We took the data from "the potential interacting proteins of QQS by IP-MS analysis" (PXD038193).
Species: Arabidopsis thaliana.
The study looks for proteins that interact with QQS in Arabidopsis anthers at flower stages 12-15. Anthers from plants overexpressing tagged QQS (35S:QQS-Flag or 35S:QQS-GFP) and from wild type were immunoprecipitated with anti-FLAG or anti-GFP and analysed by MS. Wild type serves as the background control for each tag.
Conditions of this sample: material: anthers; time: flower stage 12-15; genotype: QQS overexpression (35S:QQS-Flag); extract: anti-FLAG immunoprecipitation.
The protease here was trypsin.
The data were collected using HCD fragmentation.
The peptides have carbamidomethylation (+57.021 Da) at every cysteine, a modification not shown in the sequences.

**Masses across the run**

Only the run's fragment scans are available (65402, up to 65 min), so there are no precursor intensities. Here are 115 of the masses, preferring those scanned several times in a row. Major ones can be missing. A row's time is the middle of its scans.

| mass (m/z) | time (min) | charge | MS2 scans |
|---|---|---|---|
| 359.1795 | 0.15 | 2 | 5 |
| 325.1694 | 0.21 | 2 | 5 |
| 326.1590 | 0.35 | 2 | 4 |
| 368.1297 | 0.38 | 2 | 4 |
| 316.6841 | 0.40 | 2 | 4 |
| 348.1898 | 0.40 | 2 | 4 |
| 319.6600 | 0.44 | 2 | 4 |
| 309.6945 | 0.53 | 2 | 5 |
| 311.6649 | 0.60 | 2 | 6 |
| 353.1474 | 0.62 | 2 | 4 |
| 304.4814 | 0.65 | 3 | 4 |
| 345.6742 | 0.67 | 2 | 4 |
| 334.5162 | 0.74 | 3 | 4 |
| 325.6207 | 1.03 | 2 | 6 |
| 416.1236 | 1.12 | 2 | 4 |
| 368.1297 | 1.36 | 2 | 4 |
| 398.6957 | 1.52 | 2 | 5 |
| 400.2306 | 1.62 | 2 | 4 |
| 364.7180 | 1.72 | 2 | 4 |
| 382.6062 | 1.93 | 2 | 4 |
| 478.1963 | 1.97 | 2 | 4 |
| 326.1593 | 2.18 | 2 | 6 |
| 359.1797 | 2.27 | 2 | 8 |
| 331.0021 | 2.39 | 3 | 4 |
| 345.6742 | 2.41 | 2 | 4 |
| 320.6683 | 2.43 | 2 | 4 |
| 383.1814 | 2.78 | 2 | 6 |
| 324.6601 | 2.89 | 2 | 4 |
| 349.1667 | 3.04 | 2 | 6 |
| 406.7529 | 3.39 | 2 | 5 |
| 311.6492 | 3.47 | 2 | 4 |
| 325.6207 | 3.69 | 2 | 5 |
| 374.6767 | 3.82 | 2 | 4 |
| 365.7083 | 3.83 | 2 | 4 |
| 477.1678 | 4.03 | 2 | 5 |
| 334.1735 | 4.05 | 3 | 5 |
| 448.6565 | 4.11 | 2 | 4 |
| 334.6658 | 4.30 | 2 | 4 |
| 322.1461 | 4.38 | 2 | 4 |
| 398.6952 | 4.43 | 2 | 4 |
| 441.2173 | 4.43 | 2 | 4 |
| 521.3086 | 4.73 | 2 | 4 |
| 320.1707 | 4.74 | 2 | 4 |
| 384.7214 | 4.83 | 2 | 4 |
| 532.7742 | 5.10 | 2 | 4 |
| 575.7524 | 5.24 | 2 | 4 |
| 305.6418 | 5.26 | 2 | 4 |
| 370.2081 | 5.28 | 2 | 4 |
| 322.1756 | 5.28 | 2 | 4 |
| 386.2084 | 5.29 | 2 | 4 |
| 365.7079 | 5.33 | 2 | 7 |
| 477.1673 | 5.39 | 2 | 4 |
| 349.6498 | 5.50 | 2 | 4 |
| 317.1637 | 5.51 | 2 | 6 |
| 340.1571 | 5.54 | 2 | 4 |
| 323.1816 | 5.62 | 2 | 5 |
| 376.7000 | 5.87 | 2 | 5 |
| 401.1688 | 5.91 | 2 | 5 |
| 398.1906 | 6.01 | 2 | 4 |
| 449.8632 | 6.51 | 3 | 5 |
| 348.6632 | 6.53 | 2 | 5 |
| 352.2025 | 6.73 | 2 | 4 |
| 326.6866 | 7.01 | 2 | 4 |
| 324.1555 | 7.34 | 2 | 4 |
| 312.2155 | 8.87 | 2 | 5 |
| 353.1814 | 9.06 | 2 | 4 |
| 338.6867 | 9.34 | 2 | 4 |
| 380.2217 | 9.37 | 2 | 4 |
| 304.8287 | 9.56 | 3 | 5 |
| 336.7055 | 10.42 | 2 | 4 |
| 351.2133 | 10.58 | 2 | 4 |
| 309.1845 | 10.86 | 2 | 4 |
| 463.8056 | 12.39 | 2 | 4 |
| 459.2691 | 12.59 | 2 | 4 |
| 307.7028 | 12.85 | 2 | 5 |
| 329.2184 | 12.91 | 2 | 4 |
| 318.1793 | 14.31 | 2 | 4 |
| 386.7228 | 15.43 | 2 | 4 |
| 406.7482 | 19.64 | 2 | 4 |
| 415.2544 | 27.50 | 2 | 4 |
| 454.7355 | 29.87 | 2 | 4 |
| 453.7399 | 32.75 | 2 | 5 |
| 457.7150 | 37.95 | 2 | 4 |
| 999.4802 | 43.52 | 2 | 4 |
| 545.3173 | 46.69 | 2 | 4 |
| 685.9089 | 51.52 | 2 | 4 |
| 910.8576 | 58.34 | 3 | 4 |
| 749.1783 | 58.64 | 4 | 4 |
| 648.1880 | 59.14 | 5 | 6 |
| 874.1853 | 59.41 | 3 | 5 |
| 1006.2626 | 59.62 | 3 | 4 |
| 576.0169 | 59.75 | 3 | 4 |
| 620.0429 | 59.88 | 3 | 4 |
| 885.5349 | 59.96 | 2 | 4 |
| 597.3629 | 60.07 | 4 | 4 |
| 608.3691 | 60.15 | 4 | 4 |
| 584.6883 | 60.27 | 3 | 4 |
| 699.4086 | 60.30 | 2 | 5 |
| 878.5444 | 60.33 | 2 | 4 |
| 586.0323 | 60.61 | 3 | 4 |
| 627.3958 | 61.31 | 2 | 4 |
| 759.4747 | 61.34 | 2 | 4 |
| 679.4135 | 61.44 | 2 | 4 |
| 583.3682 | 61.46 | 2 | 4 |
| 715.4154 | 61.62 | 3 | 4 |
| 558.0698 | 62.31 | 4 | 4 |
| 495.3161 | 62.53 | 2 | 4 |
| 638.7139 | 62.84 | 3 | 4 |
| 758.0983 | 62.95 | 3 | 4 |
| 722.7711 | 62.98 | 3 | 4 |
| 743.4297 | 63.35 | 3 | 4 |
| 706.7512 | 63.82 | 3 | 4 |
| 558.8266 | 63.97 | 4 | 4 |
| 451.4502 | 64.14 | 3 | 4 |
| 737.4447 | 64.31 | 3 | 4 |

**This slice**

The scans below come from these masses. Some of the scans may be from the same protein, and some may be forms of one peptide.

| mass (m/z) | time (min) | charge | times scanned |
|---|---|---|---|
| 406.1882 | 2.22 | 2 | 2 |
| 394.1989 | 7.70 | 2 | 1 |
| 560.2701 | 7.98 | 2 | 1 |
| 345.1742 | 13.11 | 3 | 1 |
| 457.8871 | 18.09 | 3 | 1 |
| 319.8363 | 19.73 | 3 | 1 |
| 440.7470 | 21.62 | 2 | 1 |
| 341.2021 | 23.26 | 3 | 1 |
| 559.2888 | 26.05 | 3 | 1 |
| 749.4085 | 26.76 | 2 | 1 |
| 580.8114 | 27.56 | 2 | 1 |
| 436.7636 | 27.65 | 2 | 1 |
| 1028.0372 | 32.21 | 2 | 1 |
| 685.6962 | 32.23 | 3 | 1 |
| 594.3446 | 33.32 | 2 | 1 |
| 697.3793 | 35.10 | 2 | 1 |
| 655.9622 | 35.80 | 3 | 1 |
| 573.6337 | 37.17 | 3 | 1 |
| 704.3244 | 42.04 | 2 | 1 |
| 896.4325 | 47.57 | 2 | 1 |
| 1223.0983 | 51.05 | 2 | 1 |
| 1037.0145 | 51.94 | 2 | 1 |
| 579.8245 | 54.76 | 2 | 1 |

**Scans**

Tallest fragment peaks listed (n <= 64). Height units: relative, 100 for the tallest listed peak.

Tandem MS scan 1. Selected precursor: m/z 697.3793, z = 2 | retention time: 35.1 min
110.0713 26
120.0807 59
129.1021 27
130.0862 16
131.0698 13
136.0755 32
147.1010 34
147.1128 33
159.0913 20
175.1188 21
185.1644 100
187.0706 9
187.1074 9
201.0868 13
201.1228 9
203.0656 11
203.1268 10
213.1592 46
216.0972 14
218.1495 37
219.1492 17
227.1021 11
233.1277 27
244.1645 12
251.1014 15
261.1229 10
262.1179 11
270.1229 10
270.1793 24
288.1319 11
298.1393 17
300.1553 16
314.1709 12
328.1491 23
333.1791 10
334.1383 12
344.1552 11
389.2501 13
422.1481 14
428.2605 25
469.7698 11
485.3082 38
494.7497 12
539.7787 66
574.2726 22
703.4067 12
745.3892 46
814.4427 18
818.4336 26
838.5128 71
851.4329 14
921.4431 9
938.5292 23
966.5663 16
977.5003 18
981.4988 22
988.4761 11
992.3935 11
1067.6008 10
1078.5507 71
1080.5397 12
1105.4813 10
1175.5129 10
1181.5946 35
Peak labels:
120.0807 → immonium F
129.1021 → y1-H2O
130.0862 → y1-NH3
136.0755 → immonium Y
147.1128 → y1
185.1644 → a2
213.1592 → b2
270.1793 → b3
485.3082 → y4
814.4427 → y7
977.5003 → y8
1181.5946 → y10
Likeliest peptide: VIGFYNNTPQLK (99%)

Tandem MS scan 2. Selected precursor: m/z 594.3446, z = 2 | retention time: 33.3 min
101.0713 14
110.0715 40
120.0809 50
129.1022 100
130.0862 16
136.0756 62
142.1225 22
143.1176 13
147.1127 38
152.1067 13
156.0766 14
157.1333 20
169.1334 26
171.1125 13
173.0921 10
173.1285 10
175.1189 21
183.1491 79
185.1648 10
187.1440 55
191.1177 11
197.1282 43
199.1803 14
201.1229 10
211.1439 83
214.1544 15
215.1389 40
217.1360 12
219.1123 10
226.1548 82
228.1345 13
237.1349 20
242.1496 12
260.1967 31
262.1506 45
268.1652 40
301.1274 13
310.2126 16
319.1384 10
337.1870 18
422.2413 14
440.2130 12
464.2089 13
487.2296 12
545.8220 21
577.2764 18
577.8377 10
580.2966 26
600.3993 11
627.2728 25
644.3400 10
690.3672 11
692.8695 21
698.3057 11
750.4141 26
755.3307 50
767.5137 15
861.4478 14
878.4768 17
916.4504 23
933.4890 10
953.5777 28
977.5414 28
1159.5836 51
Peak labels:
101.0713 → immonium Q
120.0809 → immonium F
129.1022 → y1-H2O
130.0862 → y1-NH3
147.1127 → y1
183.1491 → a2
201.1229 → y2-NH3
211.1439 → b2
242.1496 → internal-GLA
310.2126 → b3
422.2413 → y4
545.8220 → y11 2+
750.4141 → y8
861.4478 → y9-NH3
878.4768 → y9
977.5414 → y10
Likeliest peptide: PLVQSGLAFGAK (90%)

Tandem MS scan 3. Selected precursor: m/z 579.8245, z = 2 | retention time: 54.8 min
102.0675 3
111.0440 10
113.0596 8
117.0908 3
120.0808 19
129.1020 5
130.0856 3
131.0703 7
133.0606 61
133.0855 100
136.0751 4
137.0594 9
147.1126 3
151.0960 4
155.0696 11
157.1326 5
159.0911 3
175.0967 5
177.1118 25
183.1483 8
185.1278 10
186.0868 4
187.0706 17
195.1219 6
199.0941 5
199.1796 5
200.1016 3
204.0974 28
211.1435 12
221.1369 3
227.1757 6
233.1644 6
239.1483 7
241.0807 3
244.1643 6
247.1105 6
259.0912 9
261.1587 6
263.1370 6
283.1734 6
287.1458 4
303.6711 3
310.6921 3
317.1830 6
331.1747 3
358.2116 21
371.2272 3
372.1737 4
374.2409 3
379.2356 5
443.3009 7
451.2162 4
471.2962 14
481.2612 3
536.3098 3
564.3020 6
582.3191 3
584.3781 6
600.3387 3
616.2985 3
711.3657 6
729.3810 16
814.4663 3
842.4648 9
Peak labels:
120.0808 → immonium F
133.0606 → y1
186.0868 → y2-H2O
187.0706 → y2-NH3
204.0974 → y2
241.0807 → b2-H2O
259.0912 → b2
317.1830 → y3
358.2116 → internal-PLF
372.1737 → b3
374.2409 → internal-LFI
451.2162 → b4-H2O
471.2962 → internal-LPLF
564.3020 → b5-H2O
582.3191 → b5
584.3781 → internal-PLFIL
711.3657 → b6-H2O
729.3810 → b6
814.4663 → a7
842.4648 → b7
Likeliest peptide: EELPLFILAN (99%)

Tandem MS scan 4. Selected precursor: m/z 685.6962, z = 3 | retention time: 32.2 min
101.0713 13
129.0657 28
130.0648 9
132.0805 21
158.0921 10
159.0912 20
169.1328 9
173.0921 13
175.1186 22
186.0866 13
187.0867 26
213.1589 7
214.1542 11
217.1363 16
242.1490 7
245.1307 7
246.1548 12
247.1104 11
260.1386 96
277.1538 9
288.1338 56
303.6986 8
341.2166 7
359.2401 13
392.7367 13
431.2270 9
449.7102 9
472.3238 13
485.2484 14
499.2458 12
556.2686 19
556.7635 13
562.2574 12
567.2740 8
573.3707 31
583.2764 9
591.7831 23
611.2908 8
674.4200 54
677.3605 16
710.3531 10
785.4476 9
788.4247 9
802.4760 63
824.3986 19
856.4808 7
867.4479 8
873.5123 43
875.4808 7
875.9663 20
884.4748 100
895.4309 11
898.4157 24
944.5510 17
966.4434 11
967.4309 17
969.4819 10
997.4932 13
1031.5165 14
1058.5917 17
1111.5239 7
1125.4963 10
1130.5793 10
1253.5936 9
Peak labels:
101.0713 → immonium Q
158.0921 → y1-NH3
159.0912 → immonium W
175.1186 → y1
186.0866 → internal-NA
246.1548 → y2
260.1386 → a2
288.1338 → b2
359.2401 → y3
392.7367 → y7-H2O 2+
449.7102 → b8 2+
472.3238 → y4
499.2458 → b9 2+
556.2686 → b10 2+
573.3707 → y5
583.2764 → b11-NH3 2+
591.7831 → b11 2+
674.4200 → y6
785.4476 → y7-NH3
802.4760 → y7
856.4808 → y8-NH3
873.5123 → y8
875.9663 → y17-NH3 2+
884.4748 → y17 2+
898.4157 → b8
944.5510 → y9
1058.5917 → y10
1111.5239 → b10
1253.5936 → b12
Likeliest peptide: TWGGRPENVNAAQTTLLAR (99%)
Apparently also in the isolation window: QLVNEIISGENR (2+), giving b2 242.1490, b3 341.2166, y5 562.2574, y7 788.4247, y9 1031.5165, y10 1130.5793

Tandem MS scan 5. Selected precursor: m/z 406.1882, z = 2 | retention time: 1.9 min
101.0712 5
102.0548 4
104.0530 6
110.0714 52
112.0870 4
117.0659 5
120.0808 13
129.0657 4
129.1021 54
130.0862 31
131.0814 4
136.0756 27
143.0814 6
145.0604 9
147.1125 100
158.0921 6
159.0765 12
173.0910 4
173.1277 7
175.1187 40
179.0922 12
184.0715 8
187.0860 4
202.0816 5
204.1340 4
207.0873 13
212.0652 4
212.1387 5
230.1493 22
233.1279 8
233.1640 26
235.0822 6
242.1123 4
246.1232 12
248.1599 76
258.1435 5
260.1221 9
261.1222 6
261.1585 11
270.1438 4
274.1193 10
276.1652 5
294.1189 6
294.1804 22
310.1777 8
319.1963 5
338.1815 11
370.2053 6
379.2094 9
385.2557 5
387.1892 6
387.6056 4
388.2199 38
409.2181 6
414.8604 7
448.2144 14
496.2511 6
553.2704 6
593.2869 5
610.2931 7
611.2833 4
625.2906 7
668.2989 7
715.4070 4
Peak labels: no ion series assigned
Likeliest peptide: not identified

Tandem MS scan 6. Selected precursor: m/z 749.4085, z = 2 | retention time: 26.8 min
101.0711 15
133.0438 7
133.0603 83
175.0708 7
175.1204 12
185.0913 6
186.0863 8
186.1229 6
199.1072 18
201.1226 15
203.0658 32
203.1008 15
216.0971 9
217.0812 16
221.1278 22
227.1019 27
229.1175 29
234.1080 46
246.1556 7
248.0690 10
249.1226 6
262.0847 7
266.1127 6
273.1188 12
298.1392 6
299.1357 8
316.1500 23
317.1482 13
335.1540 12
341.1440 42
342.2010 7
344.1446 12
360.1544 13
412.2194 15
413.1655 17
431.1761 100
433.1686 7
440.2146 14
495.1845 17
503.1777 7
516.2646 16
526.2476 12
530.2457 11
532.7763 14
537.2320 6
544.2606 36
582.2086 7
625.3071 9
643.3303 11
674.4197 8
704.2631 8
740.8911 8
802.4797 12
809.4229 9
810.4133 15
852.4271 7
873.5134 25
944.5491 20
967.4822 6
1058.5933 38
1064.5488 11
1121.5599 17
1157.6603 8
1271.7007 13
Relative to scan 4, the neutral mass is about 557.26 Da lighter. Recurring here: scan 4's y1, y2, y6, y7, y8, y9 and y10. Moved by the same mass: that scan's b8 to 341.1440 (b3 here).
Peak labels:
101.0711 → immonium Q
175.1204 → y1
199.1072 → a2
227.1019 → b2
246.1556 → y2
341.1440 → b3
412.2194 → a4
440.2146 → b4
537.2320 → b5-NH3
674.4197 → y6
740.8911 → precursor-NH3 2+
802.4797 → y7
873.5134 → y8
944.5491 → y9
1058.5933 → y10
1121.5599 → b11-H2O
1157.6603 → y11
1271.7007 → y12
Likeliest peptide: PENVNAAQTTLLAR (99%)

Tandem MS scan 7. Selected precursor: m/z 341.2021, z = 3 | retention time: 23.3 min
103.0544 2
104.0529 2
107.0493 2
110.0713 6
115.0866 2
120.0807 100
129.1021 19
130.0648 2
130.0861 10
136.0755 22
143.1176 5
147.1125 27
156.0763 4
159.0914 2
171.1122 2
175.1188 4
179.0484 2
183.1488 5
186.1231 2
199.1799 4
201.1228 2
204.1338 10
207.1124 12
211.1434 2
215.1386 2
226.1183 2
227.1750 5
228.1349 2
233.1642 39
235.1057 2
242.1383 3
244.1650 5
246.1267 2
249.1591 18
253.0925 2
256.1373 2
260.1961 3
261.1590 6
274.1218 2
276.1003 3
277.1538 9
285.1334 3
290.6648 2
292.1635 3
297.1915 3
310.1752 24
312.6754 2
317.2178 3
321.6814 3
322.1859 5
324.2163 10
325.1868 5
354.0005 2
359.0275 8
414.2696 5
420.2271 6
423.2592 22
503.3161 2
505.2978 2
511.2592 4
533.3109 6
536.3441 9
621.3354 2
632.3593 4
Peak labels:
129.1021 → y1-H2O
130.0861 → y1-NH3
136.0755 → immonium Y
147.1125 → y1
249.1591 → a2
260.1961 → y2
277.1538 → b2
503.3161 → y4
Likeliest peptide: YLELDKLK (40%)

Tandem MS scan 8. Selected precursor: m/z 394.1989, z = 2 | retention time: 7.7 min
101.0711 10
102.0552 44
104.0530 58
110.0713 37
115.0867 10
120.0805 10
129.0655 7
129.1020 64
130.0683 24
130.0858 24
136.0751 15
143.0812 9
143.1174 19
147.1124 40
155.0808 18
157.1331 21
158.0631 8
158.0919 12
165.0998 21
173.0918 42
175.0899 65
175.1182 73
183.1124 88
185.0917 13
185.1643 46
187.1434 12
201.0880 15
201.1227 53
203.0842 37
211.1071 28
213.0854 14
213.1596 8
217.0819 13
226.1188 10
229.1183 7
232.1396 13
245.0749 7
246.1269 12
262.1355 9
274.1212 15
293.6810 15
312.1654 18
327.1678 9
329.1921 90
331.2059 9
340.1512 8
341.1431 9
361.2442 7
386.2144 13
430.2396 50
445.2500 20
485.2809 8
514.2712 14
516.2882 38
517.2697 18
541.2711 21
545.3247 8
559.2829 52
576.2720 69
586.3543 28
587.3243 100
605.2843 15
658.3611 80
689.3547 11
Peak labels:
102.0552 → a1
158.0919 → y1-NH3
175.1182 → y1
201.1227 → a2
211.1071 → b2-H2O
229.1183 → b2
232.1396 → y2
312.1654 → y3-NH3
329.1921 → y3
340.1512 → b3-H2O
430.2396 → y4
541.2711 → y5-H2O
559.2829 → y5
Likeliest peptide: EVETPGR (90%)

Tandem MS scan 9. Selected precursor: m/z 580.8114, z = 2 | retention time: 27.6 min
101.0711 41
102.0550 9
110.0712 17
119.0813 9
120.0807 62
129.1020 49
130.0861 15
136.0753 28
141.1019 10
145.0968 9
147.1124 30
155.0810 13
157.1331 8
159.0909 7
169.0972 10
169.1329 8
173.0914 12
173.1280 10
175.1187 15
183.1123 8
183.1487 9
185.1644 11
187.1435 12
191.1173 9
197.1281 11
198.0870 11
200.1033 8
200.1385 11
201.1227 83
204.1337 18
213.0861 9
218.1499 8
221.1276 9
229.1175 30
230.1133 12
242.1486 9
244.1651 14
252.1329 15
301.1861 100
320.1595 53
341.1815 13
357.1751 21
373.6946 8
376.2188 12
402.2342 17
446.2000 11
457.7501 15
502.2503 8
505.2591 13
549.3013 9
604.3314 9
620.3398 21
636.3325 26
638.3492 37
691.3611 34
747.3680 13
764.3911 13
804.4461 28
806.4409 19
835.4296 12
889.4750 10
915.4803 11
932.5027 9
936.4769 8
Peak labels:
101.0711 → immonium Q
102.0550 → immonium E
129.1020 → y1-H2O
130.0861 → y1-NH3
147.1124 → y1
200.1385 → y2-H2O
201.1227 → a2
218.1499 → y2
229.1175 → b2
230.1133 → internal-SAA
357.1751 → b3
376.2188 → y4
457.7501 → y9-H2O 2+
505.2591 → y5
604.3314 → y6
638.3492 → b6-H2O
691.3611 → y7
804.4461 → y8
915.4803 → y9-NH3
932.5027 → y9
Likeliest peptide: DLQLSVESAAK (99%)

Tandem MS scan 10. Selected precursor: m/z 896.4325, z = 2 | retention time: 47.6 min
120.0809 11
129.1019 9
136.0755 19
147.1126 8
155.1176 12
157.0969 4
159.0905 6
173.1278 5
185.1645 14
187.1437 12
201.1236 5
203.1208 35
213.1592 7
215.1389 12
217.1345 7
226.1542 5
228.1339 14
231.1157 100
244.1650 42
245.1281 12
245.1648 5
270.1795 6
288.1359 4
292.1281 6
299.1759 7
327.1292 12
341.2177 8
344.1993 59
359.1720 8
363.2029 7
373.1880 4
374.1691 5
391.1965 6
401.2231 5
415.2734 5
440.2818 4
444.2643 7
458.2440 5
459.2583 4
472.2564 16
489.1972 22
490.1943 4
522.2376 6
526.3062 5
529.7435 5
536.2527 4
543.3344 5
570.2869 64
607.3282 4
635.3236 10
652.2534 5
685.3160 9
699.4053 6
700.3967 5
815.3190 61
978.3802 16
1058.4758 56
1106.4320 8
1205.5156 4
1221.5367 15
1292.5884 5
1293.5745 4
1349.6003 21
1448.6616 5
Peak labels:
120.0809 → immonium F
129.1019 → y1-H2O
136.0755 → immonium Y
147.1126 → y1
157.0969 → internal-VG
185.1645 → internal-LV-CO
203.1208 → a2
213.1592 → internal-LV
217.1345 → internal-PF-CO
226.1542 → y2-H2O
228.1339 → internal-VGA
231.1157 → b2
244.1650 → y2
245.1281 → internal-PF
270.1795 → internal-LVG
292.1281 → internal-GAY
327.1292 → internal-DPN
341.2177 → internal-LVGA
344.1993 → b3
374.1691 → internal-PFE
391.1965 → internal-VGAY
401.2231 → internal-MLVG
489.1972 → internal-PFED
529.7435 → y9 2+
570.2869 → y5
685.3160 → y6
1058.4758 → y9
1221.5367 → y10
1292.5884 → y11
1349.6003 → y12
1448.6616 → y13
Likeliest peptide: VMLVGAYPFEDPNDPK (99%)

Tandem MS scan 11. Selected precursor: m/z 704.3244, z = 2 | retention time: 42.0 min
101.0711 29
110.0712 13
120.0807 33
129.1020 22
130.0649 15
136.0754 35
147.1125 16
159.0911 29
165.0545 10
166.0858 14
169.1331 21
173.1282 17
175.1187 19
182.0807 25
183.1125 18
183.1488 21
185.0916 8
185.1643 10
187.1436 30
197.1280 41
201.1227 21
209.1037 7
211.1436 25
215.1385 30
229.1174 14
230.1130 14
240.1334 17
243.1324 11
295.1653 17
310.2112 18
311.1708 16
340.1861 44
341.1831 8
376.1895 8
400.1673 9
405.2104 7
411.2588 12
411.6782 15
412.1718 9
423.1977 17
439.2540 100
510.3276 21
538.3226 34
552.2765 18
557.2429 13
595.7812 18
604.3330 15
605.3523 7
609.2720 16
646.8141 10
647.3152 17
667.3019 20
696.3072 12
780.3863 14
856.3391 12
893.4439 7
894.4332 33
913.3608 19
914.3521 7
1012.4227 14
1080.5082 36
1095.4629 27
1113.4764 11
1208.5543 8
Peak labels:
110.0712 → immonium H
136.0754 → immonium Y
159.0911 → immonium W
182.0807 → y1
209.1037 → b2
295.1653 → y2
423.1977 → b4
557.2429 → b10 2+
609.2720 → b5
696.3072 → b6
856.3391 → b7
913.3608 → b8
1012.4227 → b9
1095.4629 → b10-H2O
1113.4764 → b10
1208.5543 → b11-H2O
Likeliest peptide: HADVWSCGVTLY (99%)

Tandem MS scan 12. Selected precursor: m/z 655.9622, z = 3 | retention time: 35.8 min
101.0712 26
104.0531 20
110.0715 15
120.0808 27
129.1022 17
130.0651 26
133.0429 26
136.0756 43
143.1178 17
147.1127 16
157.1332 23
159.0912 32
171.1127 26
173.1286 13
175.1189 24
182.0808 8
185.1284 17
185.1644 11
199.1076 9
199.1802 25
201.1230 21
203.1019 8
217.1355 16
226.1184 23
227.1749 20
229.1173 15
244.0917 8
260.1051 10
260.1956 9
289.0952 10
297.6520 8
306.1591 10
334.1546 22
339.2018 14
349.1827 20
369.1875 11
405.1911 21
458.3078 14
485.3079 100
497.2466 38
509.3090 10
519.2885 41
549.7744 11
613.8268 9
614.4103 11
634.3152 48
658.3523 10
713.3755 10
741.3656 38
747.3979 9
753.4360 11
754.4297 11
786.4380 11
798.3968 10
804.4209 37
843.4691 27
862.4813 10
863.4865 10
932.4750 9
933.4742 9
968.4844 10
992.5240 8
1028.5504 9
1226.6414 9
Peak labels:
101.0712 → immonium Q
129.1022 → a2
133.0429 → immonium C(cam)
159.0912 → immonium W
175.1189 → y1
226.1184 → b3-H2O
349.1827 → y3
519.2885 → y5
634.3152 → y6
747.3979 → y7
804.4209 → y8
932.4750 → y9
933.4742 → y9 isotope
Likeliest peptide: VGSNNESWCQGLDGLSSR (90%)

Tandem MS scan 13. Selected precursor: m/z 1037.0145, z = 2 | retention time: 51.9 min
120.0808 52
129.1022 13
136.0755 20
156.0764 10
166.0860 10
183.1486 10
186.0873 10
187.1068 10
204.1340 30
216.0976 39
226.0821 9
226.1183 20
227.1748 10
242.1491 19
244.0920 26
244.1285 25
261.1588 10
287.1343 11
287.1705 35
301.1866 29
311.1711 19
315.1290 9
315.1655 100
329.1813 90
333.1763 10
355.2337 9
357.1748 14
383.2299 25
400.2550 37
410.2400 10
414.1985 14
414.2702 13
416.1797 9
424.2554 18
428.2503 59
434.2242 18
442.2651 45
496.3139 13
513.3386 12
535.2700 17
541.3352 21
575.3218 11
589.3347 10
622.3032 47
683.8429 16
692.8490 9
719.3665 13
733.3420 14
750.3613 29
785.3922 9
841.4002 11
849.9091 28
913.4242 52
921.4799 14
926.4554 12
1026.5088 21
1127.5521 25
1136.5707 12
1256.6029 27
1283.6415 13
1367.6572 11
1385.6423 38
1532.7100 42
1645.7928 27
Peak labels:
120.0808 → immonium F
129.1022 → y1-H2O
136.0755 → immonium Y
187.1068 → b2
204.1340 → y2
216.0976 → internal-QS
226.1183 → b3-H2O
227.1748 → internal-IL
242.1491 → internal-GAI
244.1285 → b3
261.1588 → internal-LF
287.1705 → a4
315.1655 → b4
329.1813 → internal-SGAI
333.1763 → y3
355.2337 → internal-GAIL
400.2550 → a5
410.2400 → b5-H2O
428.2503 → b5
434.2242 → y4
513.3386 → a6
535.2700 → y5
541.3352 → b6
622.3032 → y6
733.3420 → y7-NH3
750.3613 → y7
913.4242 → y8
1026.5088 → y9
1127.5521 → y10
1256.6029 → y11
1385.6423 → y12
1532.7100 → y13
1645.7928 → y14
Likeliest peptide: VSGAILFEETLYQSTTEGK (90%)

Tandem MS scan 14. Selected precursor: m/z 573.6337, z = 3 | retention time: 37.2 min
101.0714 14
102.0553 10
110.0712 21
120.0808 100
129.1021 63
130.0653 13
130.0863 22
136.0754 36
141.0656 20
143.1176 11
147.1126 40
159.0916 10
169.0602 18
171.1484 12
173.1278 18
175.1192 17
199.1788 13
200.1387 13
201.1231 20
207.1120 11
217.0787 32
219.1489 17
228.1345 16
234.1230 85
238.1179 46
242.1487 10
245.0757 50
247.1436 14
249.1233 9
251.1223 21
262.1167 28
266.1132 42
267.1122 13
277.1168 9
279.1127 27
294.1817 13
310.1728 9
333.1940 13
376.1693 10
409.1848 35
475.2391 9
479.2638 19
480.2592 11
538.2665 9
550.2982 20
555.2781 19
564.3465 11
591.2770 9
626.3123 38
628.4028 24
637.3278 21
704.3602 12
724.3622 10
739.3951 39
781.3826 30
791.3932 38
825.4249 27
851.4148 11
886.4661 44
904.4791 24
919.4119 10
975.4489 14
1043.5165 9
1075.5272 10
Peak labels:
101.0714 → immonium Q
102.0553 → immonium E
110.0712 → immonium H
120.0808 → immonium F
129.1021 → y1-H2O
130.0863 → y1-NH3
147.1126 → y1
228.1345 → internal-GLG
242.1487 → b2
294.1817 → y2
479.2638 → y4
550.2982 → y5
637.3278 → y6
704.3602 → b14-H2O 2+
724.3622 → y7
781.3826 → y8
825.4249 → b7
Likeliest peptide: IQEHFLGLGSSAGQFK (99%)
Apparently also in the isolation window: NFFLAGSYTK (2+), giving b2 262.1167, b3 409.1848, y5 555.2781, y6 626.3123, y7 739.3951, y8 886.4661

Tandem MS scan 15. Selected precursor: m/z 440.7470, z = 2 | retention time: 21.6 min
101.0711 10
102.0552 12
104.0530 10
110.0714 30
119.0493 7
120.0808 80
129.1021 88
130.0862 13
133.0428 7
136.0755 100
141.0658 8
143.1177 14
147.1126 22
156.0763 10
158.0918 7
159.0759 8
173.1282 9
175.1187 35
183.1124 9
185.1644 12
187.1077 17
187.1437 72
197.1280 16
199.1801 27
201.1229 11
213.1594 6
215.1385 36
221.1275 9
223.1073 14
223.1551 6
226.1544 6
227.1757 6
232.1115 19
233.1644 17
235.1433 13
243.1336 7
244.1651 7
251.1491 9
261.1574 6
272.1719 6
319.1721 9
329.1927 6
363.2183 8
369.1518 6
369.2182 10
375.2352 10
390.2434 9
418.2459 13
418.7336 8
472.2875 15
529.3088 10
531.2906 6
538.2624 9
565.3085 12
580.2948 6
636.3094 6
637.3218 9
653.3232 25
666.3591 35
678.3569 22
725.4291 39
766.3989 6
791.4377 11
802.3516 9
Peak labels:
120.0808 → immonium F
158.0918 → y1-NH3
175.1187 → y1
187.1437 → a2
197.1280 → b2-H2O
215.1385 → b2
319.1721 → y3
565.3085 → y5
666.3591 → y6
Likeliest peptide: TLTFVSGR (99%)

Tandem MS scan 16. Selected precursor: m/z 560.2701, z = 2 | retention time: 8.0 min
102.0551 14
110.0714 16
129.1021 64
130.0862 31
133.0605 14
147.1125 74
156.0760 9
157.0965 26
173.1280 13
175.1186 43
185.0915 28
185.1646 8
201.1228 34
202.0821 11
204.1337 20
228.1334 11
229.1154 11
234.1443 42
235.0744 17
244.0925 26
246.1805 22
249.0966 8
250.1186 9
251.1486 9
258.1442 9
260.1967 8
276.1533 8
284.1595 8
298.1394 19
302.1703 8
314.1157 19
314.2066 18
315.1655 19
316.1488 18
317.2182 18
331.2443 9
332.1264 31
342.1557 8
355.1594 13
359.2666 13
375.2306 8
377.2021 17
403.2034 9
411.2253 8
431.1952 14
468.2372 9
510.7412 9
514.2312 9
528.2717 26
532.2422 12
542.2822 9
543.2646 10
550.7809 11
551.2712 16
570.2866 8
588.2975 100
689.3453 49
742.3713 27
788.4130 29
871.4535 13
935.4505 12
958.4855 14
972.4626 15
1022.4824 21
Peak labels:
102.0551 → immonium E
129.1021 → y1-H2O
130.0862 → y1-NH3
147.1125 → y1
157.0965 → a2
173.1280 → internal-VT-CO
185.0915 → b2
201.1228 → internal-VT
234.1443 → y2
235.0744 → internal-SM[Oxidation]
314.1157 → b3-H2O
332.1264 → b3
355.1594 → internal-PGAE
403.2034 → a4
431.1952 → b4
514.2312 → b5-H2O
528.2717 → precursor-CH4SO 2+
532.2422 → b5
570.2866 → y6-H2O
588.2975 → y6
689.3453 → y7
788.4130 → y8
871.4535 → y9-CH4SO
935.4505 → y9
958.4855 → y10-CH4SO
1022.4824 → y10
Likeliest peptide: PSM[Oxidation]VTPGAESK (99%)

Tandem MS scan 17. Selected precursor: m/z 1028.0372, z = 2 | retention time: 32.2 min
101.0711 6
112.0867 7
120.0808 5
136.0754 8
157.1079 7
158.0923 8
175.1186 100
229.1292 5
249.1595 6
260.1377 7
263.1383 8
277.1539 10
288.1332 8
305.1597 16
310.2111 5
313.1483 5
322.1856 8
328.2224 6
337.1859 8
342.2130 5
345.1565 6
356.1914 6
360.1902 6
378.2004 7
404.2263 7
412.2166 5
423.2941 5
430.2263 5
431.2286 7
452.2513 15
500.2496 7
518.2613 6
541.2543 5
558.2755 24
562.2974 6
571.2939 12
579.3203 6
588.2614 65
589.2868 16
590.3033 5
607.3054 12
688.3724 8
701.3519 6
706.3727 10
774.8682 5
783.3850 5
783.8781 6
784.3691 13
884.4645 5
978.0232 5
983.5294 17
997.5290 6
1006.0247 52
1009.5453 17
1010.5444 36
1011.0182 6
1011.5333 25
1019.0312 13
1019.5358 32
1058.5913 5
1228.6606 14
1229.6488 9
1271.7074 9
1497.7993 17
Same neutral mass as scan 4, at another charge and at about the same time. The peaks in common include scan 4's b2, y1, y10 and y17 2+.
Peak labels:
101.0711 → immonium Q
112.0867 → immonium R-NH3
157.1079 → y1-H2O
158.0923 → y1-NH3
175.1186 → y1
229.1292 → y2-NH3
260.1377 → a2
288.1332 → b2
310.2111 → internal-TLL-H2O
328.2224 → internal-TLL
342.2130 → y3-NH3
345.1565 → b3
356.1914 → internal-VNAA
541.2543 → b5-NH3
558.2755 → b5
784.3691 → b7
884.4645 → y17 2+
1019.0312 → precursor-H2O 2+
1019.5358 → precursor-NH3 2+
1058.5913 → y10
1271.7074 → y12
1497.7993 → y14
Likeliest peptide: TWGGRPENVNAAQTTLLAR (90%)

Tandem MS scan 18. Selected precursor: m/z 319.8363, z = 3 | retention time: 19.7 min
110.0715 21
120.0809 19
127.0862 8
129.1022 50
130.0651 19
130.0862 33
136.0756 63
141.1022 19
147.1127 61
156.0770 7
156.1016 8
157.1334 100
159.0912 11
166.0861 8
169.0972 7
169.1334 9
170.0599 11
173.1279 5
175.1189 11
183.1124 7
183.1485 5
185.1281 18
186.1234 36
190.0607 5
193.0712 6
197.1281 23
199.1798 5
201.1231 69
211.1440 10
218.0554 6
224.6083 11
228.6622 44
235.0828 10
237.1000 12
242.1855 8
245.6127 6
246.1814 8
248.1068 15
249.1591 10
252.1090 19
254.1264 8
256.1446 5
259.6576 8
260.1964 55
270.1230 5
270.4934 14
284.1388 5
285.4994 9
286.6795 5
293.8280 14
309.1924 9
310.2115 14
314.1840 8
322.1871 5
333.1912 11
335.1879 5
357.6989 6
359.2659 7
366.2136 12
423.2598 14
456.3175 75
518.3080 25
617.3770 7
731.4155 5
Peak labels:
110.0715 → immonium H
129.1022 → y1-H2O
130.0862 → y1-NH3
136.0756 → immonium Y
147.1127 → y1
159.0912 → immonium W
235.0828 → b2-NH3
242.1855 → y2-H2O
252.1090 → b2
260.1964 → y2
423.2598 → y3
Likeliest peptide: NHPWYLK (95%)

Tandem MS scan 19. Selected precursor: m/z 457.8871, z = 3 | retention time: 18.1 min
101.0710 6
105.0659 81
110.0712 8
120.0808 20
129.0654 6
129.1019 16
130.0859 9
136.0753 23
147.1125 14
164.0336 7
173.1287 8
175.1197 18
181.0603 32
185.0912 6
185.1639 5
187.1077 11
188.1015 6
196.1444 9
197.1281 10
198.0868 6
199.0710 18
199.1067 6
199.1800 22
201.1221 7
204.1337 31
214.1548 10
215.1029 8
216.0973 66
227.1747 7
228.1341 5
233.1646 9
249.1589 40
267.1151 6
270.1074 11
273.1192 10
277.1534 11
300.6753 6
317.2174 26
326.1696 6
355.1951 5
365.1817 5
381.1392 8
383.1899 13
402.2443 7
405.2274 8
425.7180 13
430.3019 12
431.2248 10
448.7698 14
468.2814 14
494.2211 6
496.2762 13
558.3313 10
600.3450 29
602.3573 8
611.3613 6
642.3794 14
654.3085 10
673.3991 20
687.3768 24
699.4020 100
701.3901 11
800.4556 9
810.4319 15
Peak labels:
110.0712 → immonium H
173.1287 → a2
175.1197 → y1
201.1221 → b2
Likeliest peptide: ISPECCHLISR (40%)

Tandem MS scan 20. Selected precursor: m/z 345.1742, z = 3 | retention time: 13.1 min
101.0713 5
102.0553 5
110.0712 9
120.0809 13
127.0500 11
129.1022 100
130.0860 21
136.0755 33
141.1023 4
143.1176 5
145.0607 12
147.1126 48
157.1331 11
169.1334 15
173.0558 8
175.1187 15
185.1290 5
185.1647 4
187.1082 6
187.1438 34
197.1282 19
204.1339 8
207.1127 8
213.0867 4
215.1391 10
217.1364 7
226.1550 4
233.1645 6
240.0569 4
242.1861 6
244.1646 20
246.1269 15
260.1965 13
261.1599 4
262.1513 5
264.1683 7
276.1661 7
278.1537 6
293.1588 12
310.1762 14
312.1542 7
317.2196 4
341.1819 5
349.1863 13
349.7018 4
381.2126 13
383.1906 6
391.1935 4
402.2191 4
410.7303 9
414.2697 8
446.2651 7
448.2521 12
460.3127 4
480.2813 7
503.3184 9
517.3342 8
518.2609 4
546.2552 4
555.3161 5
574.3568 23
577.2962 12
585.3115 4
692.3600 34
Peak labels:
110.0712 → immonium H
136.0755 → immonium Y
145.0607 → a2
173.0558 → b2
175.1187 → y1
262.1513 → y2
293.1588 → y5 2+
349.1863 → y3
349.7018 → y6 2+
448.2521 → y4
585.3115 → y5
Likeliest peptide: GDYLHVSSR (98%)

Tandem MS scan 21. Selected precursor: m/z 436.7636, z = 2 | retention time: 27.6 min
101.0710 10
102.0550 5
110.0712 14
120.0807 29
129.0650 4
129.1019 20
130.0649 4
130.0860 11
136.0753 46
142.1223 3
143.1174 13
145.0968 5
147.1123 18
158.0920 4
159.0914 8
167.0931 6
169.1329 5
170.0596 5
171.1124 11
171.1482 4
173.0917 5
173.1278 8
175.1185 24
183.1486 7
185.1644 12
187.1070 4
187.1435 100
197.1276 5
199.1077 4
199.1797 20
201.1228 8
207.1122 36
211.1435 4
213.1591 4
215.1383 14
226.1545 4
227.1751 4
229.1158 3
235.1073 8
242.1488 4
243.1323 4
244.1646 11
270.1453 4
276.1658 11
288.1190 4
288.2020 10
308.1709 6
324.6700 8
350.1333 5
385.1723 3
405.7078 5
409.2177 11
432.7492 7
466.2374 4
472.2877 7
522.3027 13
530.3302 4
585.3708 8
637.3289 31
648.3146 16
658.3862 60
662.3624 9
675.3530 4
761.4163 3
Peak labels:
102.0550 → immonium E
158.0920 → y1-NH3
175.1185 → y1
187.1435 → a2
197.1276 → b2-H2O
215.1383 → b2
242.1488 → internal-IGA
244.1646 → a3
288.2020 → y2
530.3302 → y4
658.3862 → y6
Likeliest peptide: TIGALELR (95%)

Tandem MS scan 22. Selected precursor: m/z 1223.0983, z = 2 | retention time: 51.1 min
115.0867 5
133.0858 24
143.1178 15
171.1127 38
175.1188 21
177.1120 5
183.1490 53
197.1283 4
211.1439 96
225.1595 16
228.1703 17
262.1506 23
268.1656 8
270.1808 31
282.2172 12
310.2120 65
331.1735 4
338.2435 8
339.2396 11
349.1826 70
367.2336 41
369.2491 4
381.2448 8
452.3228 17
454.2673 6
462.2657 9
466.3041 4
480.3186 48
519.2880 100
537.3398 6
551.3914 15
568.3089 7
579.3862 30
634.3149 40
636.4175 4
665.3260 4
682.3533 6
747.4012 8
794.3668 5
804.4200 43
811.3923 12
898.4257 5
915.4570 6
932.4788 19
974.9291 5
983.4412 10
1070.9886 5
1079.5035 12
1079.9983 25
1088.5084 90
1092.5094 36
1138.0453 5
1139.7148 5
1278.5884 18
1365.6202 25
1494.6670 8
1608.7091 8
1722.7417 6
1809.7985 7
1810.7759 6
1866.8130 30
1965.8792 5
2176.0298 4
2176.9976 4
Relative to scan 12, the neutral mass is about 479.32 Da heavier. The peaks in common include that scan's y1, y3, y5, y6, y7, y8 and y9.
Peak labels:
143.1178 → a2
171.1127 → b2
175.1188 → y1
183.1490 → internal-PL-CO
197.1283 → internal-VP
211.1439 → internal-PL
262.1506 → y2
270.1808 → b3
310.2120 → internal-LVP
331.1735 → y3-H2O
339.2396 → a4
349.1826 → y3
367.2336 → b4
452.3228 → a5
454.2673 → internal-PLVGS
462.2657 → y4
480.3186 → b5
519.2880 → y5
551.3914 → a6
568.3089 → internal-PLVGSN
579.3862 → b6
634.3149 → y6
747.4012 → y7
804.4200 → y8
915.4570 → y9-NH3
932.4788 → y9
974.9291 → y18-NH3 2+
983.4412 → y18 2+
1079.5035 → y20-H2O 2+
1079.9983 → y20-NH3 2+
1088.5084 → y20 2+
1092.5094 → y10
1138.0453 → y21 2+
1278.5884 → y11
1365.6202 → y12
1494.6670 → y13
1608.7091 → y14
1722.7417 → y15
1866.8130 → y17
1965.8792 → y18
Likeliest peptide: GLVPLVGSNNESWCQGLDGLSSR (99%)

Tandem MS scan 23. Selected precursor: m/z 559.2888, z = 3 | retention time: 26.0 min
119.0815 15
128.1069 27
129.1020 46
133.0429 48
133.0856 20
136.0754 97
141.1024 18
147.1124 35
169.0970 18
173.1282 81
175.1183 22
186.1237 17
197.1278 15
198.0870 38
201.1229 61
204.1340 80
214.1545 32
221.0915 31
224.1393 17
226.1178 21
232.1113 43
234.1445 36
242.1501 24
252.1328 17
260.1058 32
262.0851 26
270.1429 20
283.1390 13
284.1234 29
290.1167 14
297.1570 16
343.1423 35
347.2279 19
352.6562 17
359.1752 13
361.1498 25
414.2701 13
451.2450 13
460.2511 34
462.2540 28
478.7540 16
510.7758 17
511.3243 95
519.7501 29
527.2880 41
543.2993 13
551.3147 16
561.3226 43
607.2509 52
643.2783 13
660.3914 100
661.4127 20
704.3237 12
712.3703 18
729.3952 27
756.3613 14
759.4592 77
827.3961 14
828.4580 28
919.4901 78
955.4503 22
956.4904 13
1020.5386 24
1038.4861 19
Peak labels:
175.1183 → y1
214.1545 → a2
224.1393 → b2-H2O
242.1501 → b2
519.7501 → y9 2+
643.2783 → y5
756.3613 → y6
1038.4861 → y9
Likeliest peptide: QIIPADPGQLDSHER (65%)

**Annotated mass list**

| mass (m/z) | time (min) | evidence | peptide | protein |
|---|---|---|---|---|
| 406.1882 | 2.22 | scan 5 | unassigned | - |
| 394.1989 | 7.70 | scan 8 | EVETPGR | ACC1 |
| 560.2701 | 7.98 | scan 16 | PSM[Oxidation]VTPGAESK | FBA2 |
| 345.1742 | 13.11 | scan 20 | GDYLHVSSR | hypothetical protein (A0A178UGH0) |
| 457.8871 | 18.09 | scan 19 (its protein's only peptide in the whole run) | ISPECCHLISR (only a guess) | SRK2I, if the peptide is right (rests on one peptide) |
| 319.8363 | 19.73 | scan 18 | NHPWYLK | SRK2G |
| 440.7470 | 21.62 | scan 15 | TLTFVSGR | ACC1 (or a close relative) |
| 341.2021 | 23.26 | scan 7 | YLELDKLK (only a guess) | ACC1 (or a close relative), if the peptide is right |
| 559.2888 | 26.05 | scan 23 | QIIPADPGQLDSHER (uncertain) | ACC1, if the peptide is right |
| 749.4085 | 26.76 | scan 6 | PENVNAAQTTLLAR | FBA2 |
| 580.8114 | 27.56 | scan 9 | DLQLSVESAAK | JAR1 |
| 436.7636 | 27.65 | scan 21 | TIGALELR | JAR1 |
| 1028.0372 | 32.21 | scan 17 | TWGGRPENVNAAQTTLLAR | FBA2 |
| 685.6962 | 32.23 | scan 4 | TWGGRPENVNAAQTTLLAR | FBA2 |
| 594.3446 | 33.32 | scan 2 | PLVQSGLAFGAK | - |
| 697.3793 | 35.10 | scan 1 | VIGFYNNTPQLK | JAR1 |
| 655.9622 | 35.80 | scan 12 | VGSNNESWCQGLDGLSSR | FBA2 |
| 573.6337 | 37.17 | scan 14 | IQEHFLGLGSSAGQFK | JAR1 |
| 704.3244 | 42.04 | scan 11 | HADVWSCGVTLY | SRK2G (or a close relative) |
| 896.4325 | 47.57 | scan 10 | VMLVGAYPFEDPNDPK | SRK2G |
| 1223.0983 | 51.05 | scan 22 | GLVPLVGSNNESWCQGLDGLSSR | FBA2 |
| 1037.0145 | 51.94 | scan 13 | VSGAILFEETLYQSTTEGK | FBA2 |
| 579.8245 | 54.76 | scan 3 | EELPLFILAN | ACC1 |

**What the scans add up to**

- Scans 1, 9, 14 and 21: 4 peptides of Jasmonoyl--L-amino acid synthetase JAR1 (JAR1, Q9SKE2). These scans cover residues 409-420, 440-450, 514-521 and 531-546 of its 575 residues.
- Scans 3, 8 and 15: 3 peptides of Acetyl-CoA carboxylase 1 (ACC1, Q38970). These scans cover residues 1464-1470, 1733-1740 and 1950-1959 of its 2254 residues. 1 of the peptides could also come from a close relative. Scans 7 and 23 may belong here too.
- Scans 4, 6, 12, 13, 16, 17 and 22: 6 peptides of Fructose-bisphosphate aldolase 2, chloroplastic (FBA2, Q944G9). These scans cover residues 112-130, 150-172, 268-278 and 348-366 of its 398 residues.
- Scans 10, 11 and 18: 3 peptides of Serine/threonine-protein kinase SRK2G (SRK2G, P43292). These scans cover residues 180-207 and 256-262 of its 353 residues. 1 of the peptides could also come from a close relative.